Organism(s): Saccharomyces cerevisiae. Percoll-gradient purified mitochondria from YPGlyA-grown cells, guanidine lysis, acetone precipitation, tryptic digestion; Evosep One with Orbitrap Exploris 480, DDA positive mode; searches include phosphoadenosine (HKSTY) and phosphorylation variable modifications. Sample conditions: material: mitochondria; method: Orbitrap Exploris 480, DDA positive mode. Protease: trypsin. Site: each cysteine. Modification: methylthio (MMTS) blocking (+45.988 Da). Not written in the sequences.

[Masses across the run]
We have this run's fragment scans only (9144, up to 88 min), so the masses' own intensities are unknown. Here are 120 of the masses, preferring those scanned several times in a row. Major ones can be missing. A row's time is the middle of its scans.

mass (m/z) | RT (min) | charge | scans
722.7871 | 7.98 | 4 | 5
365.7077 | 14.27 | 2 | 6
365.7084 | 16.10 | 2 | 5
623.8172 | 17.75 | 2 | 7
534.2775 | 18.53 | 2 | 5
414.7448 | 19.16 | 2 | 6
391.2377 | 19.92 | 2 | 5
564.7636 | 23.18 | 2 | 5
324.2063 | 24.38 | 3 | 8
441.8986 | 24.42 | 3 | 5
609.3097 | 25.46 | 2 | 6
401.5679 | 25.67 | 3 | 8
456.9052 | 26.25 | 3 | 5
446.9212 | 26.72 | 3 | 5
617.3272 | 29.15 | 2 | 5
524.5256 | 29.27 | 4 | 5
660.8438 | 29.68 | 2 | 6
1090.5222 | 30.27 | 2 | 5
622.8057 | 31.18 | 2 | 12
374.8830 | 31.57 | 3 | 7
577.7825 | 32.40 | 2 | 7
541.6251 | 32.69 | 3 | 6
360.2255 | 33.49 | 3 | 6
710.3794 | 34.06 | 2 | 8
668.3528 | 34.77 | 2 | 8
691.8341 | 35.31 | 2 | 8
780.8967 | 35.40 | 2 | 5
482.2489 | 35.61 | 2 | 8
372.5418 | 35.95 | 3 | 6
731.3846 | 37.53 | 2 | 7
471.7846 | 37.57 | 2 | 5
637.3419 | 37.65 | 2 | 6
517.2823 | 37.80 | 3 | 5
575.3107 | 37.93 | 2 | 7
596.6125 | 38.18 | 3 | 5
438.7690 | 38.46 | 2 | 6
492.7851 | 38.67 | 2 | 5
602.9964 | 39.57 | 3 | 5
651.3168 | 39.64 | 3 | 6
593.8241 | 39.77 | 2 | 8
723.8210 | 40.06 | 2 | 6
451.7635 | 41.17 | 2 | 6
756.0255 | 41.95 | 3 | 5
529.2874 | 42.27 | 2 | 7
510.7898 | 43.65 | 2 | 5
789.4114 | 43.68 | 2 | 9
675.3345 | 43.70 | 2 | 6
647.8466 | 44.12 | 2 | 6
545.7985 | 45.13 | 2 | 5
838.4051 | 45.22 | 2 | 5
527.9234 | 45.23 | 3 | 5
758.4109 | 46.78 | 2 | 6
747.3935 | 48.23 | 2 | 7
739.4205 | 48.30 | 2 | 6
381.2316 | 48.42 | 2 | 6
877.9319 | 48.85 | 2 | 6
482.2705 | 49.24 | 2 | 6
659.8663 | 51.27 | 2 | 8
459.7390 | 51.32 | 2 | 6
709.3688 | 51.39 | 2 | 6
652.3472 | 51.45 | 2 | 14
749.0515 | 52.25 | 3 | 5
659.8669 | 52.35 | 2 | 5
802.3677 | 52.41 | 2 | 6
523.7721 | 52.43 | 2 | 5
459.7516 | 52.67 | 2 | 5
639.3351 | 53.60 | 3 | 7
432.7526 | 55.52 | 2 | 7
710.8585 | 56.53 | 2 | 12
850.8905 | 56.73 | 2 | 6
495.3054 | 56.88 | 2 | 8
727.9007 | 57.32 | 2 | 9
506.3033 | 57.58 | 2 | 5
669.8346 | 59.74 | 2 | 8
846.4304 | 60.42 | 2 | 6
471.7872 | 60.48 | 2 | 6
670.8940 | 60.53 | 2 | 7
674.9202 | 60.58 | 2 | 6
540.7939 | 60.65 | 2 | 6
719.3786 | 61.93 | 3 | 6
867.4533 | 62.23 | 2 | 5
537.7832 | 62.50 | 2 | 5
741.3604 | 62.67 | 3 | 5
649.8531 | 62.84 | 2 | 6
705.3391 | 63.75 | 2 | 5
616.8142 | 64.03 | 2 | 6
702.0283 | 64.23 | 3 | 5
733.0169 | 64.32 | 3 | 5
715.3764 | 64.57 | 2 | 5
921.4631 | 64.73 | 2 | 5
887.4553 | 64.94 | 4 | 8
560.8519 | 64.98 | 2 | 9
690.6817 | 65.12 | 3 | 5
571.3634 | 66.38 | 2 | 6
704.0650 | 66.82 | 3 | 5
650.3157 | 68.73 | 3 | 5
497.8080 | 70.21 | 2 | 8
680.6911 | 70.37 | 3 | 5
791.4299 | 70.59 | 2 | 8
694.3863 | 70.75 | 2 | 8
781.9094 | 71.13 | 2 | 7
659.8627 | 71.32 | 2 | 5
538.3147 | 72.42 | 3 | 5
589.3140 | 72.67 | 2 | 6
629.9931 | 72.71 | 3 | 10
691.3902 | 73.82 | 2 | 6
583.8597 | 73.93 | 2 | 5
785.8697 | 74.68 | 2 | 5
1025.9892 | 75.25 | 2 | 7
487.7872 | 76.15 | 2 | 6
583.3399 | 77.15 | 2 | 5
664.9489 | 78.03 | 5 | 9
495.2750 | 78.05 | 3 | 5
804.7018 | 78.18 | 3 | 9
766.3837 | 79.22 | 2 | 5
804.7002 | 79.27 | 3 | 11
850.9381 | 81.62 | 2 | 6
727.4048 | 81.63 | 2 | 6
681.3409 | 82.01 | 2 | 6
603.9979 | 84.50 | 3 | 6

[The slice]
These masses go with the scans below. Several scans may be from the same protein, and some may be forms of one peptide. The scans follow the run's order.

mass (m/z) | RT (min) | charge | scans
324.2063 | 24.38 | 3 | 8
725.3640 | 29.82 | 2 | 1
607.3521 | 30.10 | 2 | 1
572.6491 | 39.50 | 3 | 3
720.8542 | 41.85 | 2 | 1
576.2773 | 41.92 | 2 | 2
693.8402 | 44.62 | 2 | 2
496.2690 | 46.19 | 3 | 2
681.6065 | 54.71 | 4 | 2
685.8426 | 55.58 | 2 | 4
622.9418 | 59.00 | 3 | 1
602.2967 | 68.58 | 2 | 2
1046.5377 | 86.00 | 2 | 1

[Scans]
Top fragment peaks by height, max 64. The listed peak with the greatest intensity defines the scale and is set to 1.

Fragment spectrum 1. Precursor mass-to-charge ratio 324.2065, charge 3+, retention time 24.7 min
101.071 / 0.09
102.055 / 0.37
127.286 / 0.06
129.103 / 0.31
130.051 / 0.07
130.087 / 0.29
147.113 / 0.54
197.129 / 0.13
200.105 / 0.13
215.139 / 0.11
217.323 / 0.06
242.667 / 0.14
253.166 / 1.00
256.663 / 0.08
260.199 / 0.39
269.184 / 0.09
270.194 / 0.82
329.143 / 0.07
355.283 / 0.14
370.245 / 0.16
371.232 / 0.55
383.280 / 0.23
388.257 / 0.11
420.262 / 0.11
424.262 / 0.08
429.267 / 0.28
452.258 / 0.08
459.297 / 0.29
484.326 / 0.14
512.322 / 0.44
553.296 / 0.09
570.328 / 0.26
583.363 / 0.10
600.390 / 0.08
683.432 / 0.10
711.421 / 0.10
Interpreted peaks:
  147.11 y1
  260.20 y2
  388.26 y3
  459.30 y4
  429.27 y7++
  270.19 b2
  383.28 b3
  512.32 b4
  256.66 b4++
  583.36 b5
  711.42 b6
  129.10 y1-H2O
  130.09 y1-NH3
  370.25 y3-H2O
  371.23 y3-NH3
  570.33 y5-H2O
  420.26 y7-H2O++
  253.17 b2-NH3
  355.28 a3
  484.33 a4
  200.11 int. AQ
  101.07 imm Q
  102.06 imm E
Sequences that fit:
1. LRLEAQLK [confident]

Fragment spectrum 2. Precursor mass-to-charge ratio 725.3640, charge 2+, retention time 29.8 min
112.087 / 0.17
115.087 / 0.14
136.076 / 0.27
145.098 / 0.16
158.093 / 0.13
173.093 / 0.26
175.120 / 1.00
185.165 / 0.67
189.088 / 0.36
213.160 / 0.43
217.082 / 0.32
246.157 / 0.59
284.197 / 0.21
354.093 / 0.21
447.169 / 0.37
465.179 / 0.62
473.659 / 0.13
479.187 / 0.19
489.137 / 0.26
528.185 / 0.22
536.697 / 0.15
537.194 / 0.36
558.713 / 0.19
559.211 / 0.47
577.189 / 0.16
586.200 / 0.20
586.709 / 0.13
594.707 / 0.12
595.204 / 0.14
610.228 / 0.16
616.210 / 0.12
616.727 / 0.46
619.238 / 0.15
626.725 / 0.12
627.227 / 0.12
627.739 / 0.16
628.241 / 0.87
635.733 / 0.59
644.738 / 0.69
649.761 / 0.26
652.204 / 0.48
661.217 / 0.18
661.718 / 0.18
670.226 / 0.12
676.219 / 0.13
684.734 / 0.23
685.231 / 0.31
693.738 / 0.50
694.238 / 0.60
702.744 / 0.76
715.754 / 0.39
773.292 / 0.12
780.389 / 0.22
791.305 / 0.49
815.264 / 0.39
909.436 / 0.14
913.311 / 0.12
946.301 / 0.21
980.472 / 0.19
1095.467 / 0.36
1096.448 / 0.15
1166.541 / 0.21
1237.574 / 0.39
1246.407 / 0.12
Interpreted peaks:
  780.39 y7
  909.44 y8
  980.47 y9
  1166.54 y11
  1237.57 y12
  213.16 b2
  284.20 b3
  185.17 a2
  136.08 imm Y
Sequences that fit:
1. LVAADAEGNYAIDK [fairly confident]

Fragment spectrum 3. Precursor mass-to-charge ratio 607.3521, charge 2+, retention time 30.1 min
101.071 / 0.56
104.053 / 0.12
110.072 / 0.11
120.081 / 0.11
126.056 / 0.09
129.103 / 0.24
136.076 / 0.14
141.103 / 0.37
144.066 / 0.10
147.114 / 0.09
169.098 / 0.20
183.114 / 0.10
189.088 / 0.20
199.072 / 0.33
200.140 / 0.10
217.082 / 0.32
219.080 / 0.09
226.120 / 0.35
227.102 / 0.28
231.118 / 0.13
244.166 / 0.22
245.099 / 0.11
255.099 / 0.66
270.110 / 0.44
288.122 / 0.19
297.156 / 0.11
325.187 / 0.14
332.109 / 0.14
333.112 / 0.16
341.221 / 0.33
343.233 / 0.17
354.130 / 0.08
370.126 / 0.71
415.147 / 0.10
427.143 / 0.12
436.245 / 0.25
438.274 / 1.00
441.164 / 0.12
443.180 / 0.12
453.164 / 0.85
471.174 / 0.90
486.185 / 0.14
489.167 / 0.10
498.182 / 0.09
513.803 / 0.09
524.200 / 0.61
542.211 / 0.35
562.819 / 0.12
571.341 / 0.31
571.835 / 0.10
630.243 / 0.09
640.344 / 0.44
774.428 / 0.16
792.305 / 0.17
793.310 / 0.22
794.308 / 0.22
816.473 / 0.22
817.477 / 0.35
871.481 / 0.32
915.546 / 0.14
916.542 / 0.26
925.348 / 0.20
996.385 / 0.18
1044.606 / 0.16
Interpreted peaks:
  774.43 y7
  871.48 y8
  436.25 y8++
  343.23 b3
  120.08 imm F
Sequences that fit:
1. TKLPPGFINAR [tentative]

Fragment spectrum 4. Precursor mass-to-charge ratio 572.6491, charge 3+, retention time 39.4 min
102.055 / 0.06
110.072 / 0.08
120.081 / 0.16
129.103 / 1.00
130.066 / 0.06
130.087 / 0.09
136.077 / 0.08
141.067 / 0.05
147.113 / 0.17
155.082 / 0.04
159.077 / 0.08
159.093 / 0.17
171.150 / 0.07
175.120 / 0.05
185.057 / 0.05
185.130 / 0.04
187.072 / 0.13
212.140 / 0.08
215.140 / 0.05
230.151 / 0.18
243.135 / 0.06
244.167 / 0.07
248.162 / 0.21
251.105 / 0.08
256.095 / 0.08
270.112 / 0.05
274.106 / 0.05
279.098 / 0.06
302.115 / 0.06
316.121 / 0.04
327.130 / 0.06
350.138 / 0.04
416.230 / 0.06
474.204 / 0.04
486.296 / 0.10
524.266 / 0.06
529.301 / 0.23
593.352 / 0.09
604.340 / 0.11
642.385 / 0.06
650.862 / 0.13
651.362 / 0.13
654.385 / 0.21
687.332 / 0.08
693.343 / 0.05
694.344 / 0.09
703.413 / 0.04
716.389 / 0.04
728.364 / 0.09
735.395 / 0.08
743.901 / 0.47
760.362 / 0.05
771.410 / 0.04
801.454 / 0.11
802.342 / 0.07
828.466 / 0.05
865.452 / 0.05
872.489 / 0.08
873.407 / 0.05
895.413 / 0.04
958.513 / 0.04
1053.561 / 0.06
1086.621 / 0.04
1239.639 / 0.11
Interpreted peaks:
  147.11 y1
  248.16 y2
  716.39 y6
  872.49 y7
  1086.62 y9
  593.35 y10++
  650.86 y11++
  743.90 y12++
  230.15 b2
  416.23 b3
  129.10 y1-H2O
  130.09 y1-NH3
  735.40 y12-NH3++
  212.14 b2-H2O
  102.06 imm E
  159.09 imm W
  651.36 y11++ isotope
Sequences that fit:
1. TKWDVTLRPELETK [confident]

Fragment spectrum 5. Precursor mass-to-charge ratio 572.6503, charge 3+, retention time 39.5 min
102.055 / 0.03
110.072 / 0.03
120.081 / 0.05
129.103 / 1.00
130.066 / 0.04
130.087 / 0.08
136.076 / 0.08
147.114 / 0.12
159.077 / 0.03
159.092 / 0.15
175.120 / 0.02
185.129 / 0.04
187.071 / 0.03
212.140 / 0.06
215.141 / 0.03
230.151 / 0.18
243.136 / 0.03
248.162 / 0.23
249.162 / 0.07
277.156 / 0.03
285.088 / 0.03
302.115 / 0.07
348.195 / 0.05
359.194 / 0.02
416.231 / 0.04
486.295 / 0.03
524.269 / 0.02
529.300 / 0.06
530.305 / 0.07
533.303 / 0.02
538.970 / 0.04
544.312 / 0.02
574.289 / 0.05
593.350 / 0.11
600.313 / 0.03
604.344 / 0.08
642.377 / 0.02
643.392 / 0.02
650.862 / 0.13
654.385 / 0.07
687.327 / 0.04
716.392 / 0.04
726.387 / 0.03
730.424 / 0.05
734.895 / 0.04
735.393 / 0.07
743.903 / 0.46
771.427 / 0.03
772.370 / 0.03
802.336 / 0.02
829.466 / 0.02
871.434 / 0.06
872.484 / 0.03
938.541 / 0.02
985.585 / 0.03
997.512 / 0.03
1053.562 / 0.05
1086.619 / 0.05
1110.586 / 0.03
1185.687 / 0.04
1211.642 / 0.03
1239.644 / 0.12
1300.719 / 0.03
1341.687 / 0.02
The same precursor as scan 4 and at about the same time. The peaks in common include that scan's y1, y2, y6, y7, y9, y10++, y11++ and y12++.
Interpreted peaks:
  147.11 y1
  248.16 y2
  716.39 y6
  872.48 y7
  1086.62 y9
  1185.69 y10
  593.35 y10++
  1300.72 y11
  650.86 y11++
  743.90 y12++
  538.97 y13+++
  230.15 b2
  416.23 b3
  734.90 b12++
  129.10 y1-H2O
  130.09 y1-NH3
  359.19 y3-H2O
  735.39 y12-NH3++
  212.14 b2-H2O
  726.39 b12-NH3++
  215.14 int. TL
  243.14 int. EL
  302.12 int. WD
  102.06 imm E
  159.09 imm W
Sequences that fit:
1. TKWDVTLRPELETK [confident]

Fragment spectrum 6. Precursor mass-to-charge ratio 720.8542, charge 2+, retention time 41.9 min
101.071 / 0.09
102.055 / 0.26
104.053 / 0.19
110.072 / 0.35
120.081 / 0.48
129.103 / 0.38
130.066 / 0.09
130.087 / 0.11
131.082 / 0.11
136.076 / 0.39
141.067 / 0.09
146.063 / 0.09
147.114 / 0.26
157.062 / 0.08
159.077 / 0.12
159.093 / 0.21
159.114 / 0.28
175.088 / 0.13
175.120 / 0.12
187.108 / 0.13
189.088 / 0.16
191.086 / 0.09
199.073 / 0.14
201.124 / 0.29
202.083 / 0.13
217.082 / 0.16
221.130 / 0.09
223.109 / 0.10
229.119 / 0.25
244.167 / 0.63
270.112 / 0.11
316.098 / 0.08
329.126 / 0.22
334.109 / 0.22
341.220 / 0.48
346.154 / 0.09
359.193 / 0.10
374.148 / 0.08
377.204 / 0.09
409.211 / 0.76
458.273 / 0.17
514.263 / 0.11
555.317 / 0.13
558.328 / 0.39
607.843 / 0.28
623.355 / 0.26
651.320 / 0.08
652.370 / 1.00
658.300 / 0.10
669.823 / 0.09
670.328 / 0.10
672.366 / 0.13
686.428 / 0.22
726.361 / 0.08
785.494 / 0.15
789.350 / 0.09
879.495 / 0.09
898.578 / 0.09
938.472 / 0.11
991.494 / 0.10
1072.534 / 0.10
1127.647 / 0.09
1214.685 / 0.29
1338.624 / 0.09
Interpreted peaks:
  147.11 y1
  244.17 y2
  359.19 y3
  555.32 y5
  652.37 y6
  879.50 y8
  334.11 b3
  789.35 b7
  129.10 y1-H2O
  130.09 y1-NH3
  316.10 b3-H2O
  191.09 a2
  409.21 int. PPVD
  104.05 imm M
Sequences that fit:
1. MSDLDNLPPVDPK [confident]

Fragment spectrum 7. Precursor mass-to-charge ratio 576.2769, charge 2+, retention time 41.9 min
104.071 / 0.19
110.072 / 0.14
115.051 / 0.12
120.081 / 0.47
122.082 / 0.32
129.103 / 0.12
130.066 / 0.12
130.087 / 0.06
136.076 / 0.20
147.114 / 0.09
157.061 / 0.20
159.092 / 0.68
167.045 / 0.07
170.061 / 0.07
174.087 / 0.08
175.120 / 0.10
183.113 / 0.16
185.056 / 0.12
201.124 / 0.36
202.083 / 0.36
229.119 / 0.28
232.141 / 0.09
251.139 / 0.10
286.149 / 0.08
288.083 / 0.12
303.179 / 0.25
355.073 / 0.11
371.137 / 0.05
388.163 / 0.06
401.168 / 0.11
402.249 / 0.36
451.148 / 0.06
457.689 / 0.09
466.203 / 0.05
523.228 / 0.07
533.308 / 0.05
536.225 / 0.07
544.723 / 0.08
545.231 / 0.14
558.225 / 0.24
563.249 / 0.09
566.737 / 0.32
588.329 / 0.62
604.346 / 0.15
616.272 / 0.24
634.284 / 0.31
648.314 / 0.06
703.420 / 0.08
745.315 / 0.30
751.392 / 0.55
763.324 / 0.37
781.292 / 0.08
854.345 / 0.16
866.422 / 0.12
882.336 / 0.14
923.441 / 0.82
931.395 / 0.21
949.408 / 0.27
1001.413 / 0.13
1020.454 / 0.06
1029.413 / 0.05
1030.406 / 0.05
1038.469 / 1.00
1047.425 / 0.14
Interpreted peaks:
  175.12 y1
  232.14 y2
  303.18 y3
  402.25 y4
  588.33 y5
  751.39 y6
  866.42 y7
  923.44 y8
  1038.47 y9
  229.12 b2
  401.17 b4
  286.15 y3-NH3
  1020.45 y9-H2O
  201.12 a2
  288.08 int. DGD
  451.15 int. DGDY
  136.08 imm Y
  159.09 imm W
Sequences that fit:
1. IDGDYWVAGR [confident]

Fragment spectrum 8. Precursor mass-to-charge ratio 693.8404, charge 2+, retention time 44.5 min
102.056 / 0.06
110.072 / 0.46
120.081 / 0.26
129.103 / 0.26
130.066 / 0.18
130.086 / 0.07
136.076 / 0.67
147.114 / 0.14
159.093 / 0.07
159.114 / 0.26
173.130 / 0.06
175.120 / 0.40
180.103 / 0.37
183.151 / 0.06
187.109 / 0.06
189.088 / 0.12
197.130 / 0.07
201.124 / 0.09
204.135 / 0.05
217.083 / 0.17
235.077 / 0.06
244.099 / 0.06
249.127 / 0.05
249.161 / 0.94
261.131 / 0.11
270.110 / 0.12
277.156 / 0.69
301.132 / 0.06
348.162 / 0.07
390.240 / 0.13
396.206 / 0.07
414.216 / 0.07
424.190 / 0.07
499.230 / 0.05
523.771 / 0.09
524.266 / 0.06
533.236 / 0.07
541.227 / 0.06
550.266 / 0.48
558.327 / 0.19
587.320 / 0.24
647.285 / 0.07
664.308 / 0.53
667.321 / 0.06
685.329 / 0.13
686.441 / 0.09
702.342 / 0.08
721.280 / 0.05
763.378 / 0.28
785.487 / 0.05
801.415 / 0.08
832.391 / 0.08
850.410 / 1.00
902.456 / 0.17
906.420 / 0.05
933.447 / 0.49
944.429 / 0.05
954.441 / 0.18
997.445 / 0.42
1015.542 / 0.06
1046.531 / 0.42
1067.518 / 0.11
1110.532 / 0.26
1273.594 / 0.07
Interpreted peaks:
  175.12 y1
  550.27 y4
  664.31 y5
  763.38 y6
  850.41 y7
  997.45 y8
  499.23 y8++
  1110.53 y9
  1273.59 y10
  277.16 b2
  390.24 b3
  533.24 y4-NH3
  647.29 y5-NH3
  832.39 y7-H2O
  933.45 y8-CH4SO
  1046.53 y9-CH4SO
  249.16 a2
  685.33 precursor-NH3++
  159.11 int. SV-CO
  187.11 int. SV
  235.08 int. M[Oxidation]S
  348.16 int. LM[Oxidation]S
  424.19 int. YLM[Oxidation]
  136.08 imm Y
Sequences that fit:
1. LYLM[Oxidation]SVNPYDR [confident]

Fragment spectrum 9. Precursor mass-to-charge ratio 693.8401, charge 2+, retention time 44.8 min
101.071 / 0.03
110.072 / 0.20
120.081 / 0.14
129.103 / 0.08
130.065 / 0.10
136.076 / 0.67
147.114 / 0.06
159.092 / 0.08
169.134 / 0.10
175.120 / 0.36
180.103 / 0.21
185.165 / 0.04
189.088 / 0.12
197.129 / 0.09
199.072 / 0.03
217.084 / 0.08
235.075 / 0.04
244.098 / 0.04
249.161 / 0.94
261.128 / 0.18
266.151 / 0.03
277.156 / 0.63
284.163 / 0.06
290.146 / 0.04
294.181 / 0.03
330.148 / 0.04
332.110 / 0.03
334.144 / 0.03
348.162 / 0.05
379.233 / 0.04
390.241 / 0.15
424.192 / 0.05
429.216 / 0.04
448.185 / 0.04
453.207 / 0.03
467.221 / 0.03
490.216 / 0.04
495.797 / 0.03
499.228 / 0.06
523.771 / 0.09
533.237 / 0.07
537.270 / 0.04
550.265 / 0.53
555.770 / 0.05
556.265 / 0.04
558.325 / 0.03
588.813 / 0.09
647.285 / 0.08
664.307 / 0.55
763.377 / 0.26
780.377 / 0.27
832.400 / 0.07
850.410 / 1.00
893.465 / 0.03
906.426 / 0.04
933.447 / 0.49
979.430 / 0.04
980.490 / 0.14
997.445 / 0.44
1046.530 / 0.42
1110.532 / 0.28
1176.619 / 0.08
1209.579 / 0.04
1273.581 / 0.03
The same precursor as scan 8 and at about the same time. Shared peaks include scan 8's y1, y4, y5, y6, y7, y8, y8++ and y9.
Interpreted peaks:
  175.12 y1
  290.15 y2
  453.21 y3
  550.27 y4
  664.31 y5
  763.38 y6
  850.41 y7
  997.45 y8
  499.23 y8++
  1110.53 y9
  555.77 y9++
  277.16 b2
  390.24 b3
  533.24 y4-NH3
  647.29 y5-NH3
  832.40 y7-H2O
  933.45 y8-CH4SO
  979.43 y8-H2O
  490.22 y8-H2O++
  1046.53 y9-CH4SO
  523.77 y9-CH4SO++
  249.16 a2
  235.08 int. M[Oxidation]S
  261.13 int. LM[Oxidation]
  330.15 int. LM[Oxidation]S-H2O
  334.14 int. M[Oxidation]SV
  348.16 int. LM[Oxidation]S
  424.19 int. YLM[Oxidation]
  448.19 int. M[Oxidation]SVN
  136.08 imm Y
Sequences that fit:
1. LYLM[Oxidation]SVNPYDR [confident]

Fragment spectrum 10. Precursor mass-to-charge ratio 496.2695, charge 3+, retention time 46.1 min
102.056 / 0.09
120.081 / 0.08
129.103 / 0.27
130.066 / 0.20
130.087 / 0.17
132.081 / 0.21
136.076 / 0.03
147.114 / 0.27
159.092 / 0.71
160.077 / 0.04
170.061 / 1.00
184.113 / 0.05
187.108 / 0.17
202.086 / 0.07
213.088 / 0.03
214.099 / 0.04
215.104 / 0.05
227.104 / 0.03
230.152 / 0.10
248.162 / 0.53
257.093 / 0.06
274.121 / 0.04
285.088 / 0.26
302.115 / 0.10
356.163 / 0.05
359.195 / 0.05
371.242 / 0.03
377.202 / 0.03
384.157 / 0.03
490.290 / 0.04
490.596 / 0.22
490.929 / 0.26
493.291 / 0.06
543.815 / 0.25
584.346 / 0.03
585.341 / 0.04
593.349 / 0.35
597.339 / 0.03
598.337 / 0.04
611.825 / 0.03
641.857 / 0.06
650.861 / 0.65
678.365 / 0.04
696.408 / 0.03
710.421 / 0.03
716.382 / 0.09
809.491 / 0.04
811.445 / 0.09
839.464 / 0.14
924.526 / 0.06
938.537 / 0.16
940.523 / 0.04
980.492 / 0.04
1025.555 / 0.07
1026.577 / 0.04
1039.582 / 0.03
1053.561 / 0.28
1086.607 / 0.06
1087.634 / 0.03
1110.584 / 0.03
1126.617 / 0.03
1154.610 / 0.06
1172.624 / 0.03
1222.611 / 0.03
Relative to scan 4, this peptide measures about 229.14 Da lighter. Recurring here: that scan's y1, y2, y6, y10++ and y11++.
Interpreted peaks:
  147.11 y1
  248.16 y2
  377.20 y3
  490.29 y4
  716.38 y6
  493.29 y8++
  543.82 y9++
  593.35 y10++
  650.86 y11++
  302.12 b2
  129.10 y1-H2O
  130.09 y1-NH3
  230.15 y2-H2O
  359.20 y3-H2O
  584.35 y10-H2O++
  641.86 y11-H2O++
  980.49 b8-NH3
  1222.61 b10-NH3
  274.12 a2
  490.60 precursor-NH3+++
  187.11 int. DV-CO
  215.10 int. DV
  227.10 int. PE
  371.24 int. TLR
  102.06 imm E
  159.09 imm W
  490.93 precursor-NH3+++ isotope
Sequences that fit:
1. WDVTLRPELETK [confident]

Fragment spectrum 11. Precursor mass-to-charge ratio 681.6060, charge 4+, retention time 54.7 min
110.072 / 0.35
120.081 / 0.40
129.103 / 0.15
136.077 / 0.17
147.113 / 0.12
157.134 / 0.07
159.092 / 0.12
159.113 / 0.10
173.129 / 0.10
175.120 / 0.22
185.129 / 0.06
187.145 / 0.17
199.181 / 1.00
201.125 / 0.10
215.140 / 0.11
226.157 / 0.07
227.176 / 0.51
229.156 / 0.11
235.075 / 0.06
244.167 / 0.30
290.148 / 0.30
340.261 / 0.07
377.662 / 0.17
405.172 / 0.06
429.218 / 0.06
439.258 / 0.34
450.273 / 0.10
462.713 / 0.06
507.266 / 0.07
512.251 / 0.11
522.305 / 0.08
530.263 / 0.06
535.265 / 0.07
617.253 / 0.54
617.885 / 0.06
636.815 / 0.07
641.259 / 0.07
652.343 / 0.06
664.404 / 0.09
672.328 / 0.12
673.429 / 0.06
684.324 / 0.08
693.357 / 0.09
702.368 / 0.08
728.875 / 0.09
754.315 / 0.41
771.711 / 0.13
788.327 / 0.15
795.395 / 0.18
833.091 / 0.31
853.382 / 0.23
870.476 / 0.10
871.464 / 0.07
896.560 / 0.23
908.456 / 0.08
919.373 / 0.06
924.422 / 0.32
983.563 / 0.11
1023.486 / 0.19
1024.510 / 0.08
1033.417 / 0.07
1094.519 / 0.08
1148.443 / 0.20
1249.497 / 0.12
Interpreted peaks:
  175.12 y1
  290.15 y2
  405.17 y3
  617.25 y5
  754.32 y6
  377.66 y6++
  853.38 y7
  924.42 y8
  462.71 y8++
  1023.49 y9
  512.25 y9++
  1094.52 y10
  684.32 y13++
  771.71 y21+++
  795.40 y22+++
  833.09 y23+++
  227.18 b2
  340.26 b3
  199.18 a2
  157.13 int. IA-CO
  185.13 int. IA
  187.15 int. TI-CO
  215.14 int. TI
  110.07 imm H
  120.08 imm F
Sequences that fit:
1. LIIATTRPETIFGDTAVAVHPDDDR [confident]

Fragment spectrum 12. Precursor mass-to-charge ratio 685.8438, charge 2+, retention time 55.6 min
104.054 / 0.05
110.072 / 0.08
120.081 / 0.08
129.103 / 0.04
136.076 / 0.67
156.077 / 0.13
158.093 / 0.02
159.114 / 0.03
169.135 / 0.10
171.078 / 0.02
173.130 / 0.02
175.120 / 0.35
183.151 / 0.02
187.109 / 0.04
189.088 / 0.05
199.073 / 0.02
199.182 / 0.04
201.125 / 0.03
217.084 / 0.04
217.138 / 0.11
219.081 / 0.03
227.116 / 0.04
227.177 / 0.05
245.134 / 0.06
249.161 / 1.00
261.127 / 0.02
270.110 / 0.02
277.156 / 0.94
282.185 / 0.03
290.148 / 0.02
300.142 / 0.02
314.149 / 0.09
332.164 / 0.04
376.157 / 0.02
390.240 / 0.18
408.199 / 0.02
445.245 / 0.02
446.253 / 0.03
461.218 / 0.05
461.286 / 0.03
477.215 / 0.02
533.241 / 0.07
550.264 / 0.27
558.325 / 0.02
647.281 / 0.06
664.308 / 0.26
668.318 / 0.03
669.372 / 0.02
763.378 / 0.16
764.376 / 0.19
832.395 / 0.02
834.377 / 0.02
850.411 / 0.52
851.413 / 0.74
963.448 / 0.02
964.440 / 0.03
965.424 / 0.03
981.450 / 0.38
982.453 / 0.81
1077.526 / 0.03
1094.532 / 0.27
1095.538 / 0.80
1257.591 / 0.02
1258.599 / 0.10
Against scan 9, this peptide measures about 15.99 Da lighter. Recurring here: that scan's b2, b3, y1, y2, y4, y5, y6 and y7. Shifted by that mass: that scan's y8 to 981.45, y9 to 1094.53.
Interpreted peaks:
  175.12 y1
  290.15 y2
  550.26 y4
  664.31 y5
  763.38 y6
  850.41 y7
  981.45 y8
  1094.53 y9
  1257.59 y10
  277.16 b2
  390.24 b3
  158.09 y1-NH3
  533.24 y4-NH3
  647.28 y5-NH3
  832.40 y7-H2O
  963.45 y8-H2O
  249.16 a2
  159.11 int. SV-CO
  187.11 int. SV
  217.14 int. LM-CO
  219.08 int. MS
  245.13 int. LM
  261.13 int. PY
  332.16 int. LMS
  408.20 int. YLM
  104.05 imm M
  136.08 imm Y
Sequences that fit:
1. LYLMSVNPYDR [confident]

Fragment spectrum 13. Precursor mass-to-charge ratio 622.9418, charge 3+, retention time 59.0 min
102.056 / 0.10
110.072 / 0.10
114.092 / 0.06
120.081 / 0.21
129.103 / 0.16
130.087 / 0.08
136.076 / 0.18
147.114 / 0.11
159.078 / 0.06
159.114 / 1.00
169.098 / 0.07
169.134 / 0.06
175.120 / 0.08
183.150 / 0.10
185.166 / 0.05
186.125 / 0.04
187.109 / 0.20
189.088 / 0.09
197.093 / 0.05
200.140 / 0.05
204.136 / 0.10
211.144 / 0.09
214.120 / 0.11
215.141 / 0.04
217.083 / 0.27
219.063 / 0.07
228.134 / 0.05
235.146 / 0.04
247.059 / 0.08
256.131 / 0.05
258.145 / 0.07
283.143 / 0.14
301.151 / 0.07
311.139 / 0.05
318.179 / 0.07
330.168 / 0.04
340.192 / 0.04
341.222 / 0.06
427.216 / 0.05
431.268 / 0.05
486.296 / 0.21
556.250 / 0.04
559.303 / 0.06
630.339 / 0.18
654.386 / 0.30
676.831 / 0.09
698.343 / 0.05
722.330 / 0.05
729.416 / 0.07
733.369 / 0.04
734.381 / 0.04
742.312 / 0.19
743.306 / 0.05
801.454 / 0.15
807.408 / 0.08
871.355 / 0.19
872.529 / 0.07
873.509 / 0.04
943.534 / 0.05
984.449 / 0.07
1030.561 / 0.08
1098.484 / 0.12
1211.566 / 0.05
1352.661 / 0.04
Interpreted peaks:
  175.12 y1
  556.25 y4
  742.31 y6
  871.36 y7
  984.45 y8
  1098.48 y9
  1211.57 y10
  247.06 b2
  219.06 a2
  341.22 int. INI
  102.06 imm E
  110.07 imm H
  120.08 imm F
  136.08 imm Y
Sequences that fit:
1. CPVYFINIEGEEHDR [confident]

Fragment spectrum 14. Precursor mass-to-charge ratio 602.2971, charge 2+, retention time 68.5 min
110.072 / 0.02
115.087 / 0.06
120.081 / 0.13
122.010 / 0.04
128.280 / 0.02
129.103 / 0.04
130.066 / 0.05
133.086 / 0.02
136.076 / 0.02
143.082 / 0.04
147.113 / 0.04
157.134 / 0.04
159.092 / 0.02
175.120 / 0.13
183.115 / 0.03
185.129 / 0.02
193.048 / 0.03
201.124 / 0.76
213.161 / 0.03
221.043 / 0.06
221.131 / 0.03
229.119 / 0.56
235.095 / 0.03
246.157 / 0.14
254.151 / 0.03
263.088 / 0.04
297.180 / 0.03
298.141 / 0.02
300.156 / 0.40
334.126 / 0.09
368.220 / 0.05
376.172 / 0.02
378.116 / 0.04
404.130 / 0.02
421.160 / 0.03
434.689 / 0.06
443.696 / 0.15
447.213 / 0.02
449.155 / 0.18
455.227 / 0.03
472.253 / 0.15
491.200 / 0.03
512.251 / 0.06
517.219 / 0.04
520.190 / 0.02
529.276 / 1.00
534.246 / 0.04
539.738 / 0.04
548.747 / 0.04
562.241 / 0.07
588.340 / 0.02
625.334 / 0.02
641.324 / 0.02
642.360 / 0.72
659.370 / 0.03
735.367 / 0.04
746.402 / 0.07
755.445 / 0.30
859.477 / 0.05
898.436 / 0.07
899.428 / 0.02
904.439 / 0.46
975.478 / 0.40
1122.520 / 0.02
Interpreted peaks:
  175.12 y1
  246.16 y2
  472.25 y4
  529.28 y5
  642.36 y6
  755.45 y7
  904.44 y8
  975.48 y9
  229.12 b2
  300.16 b3
  449.16 b4
  562.24 b5
  455.23 y4-NH3
  512.25 y5-NH3
  625.33 y6-NH3
  201.12 a2
  421.16 a4
  534.25 a5
  157.13 int. LA-CO
  185.13 int. LA
  193.05 int. AC-CO
  221.04 int. AC
  235.10 int. CL-CO
  263.09 int. CL
  298.14 int. PEA
  334.13 int. LAC
  376.17 int. CLL
  447.21 int. LACL
Sequences that fit:
1. DLACLLGPEAR [confident]

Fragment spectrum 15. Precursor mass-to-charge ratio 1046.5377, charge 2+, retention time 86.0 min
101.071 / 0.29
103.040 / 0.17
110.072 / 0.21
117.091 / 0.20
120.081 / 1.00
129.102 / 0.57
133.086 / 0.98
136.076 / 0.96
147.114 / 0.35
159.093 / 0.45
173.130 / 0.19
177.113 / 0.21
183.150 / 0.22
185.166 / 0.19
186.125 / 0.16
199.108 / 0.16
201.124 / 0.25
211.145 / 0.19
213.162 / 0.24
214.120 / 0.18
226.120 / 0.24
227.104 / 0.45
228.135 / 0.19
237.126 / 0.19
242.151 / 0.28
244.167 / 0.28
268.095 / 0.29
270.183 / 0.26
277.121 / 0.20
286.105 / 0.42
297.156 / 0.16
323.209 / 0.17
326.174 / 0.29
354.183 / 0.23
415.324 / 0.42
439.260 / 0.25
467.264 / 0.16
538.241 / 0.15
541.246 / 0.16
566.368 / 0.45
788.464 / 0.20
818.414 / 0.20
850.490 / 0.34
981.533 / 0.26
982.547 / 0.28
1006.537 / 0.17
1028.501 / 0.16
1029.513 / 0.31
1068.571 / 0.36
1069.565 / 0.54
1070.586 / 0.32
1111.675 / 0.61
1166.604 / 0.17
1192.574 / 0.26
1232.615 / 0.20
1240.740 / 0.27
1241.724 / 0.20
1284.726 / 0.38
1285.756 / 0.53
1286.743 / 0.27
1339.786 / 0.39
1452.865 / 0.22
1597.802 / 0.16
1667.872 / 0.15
Interpreted peaks:
  147.11 y1
  788.46 y7
  1111.68 y10
  1240.74 y11
  1339.79 y12
  1452.87 y13
  277.12 b2
  129.10 y1-H2O
  101.07 imm Q
  120.08 imm F
Sequences that fit:
1. EFCDVIVEPLLDILQATK [fairly confident]

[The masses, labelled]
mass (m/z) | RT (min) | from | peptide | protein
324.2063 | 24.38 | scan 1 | LRLEAQLK | MRP2
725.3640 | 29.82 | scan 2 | LVAADAEGNYAIDK | LPX1
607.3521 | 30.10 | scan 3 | TKLPPGFINAR (uncertain) | MRP2, if the peptide is right
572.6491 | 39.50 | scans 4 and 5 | TKWDVTLRPELETK | FMP40
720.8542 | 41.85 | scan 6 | MSDLDNLPPVDPK | VAS1
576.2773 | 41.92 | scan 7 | IDGDYWVAGR | VAS1
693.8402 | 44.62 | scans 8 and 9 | LYLM[Oxidation]SVNPYDR | FMP40
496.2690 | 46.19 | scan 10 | WDVTLRPELETK | FMP40
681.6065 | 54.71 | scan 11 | LIIATTRPETIFGDTAVAVHPDDDR | VAS1
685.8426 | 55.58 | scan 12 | LYLMSVNPYDR | FMP40
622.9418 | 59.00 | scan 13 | CPVYFINIEGEEHDR | VAS1
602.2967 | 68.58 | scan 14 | DLACLLGPEAR | FMP40
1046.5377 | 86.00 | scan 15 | EFCDVIVEPLLDILQATK | FMP40

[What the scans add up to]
- Scans 4, 5, 8, 9, 10, 12, 14 and 15: 5 peptides of Protein adenylyltransferase SelO, mitochondrial (FMP40, Q08968). These scans cover residues 392-402, 481-498 and 644-668 of its 688 residues.
- Scans 6, 7, 11 and 13: 4 peptides of Valine--tRNA ligase, mitochondrial (VAS1, P07806). These scans cover residues 47-59, 375-399 and 577-601 of its 1104 residues.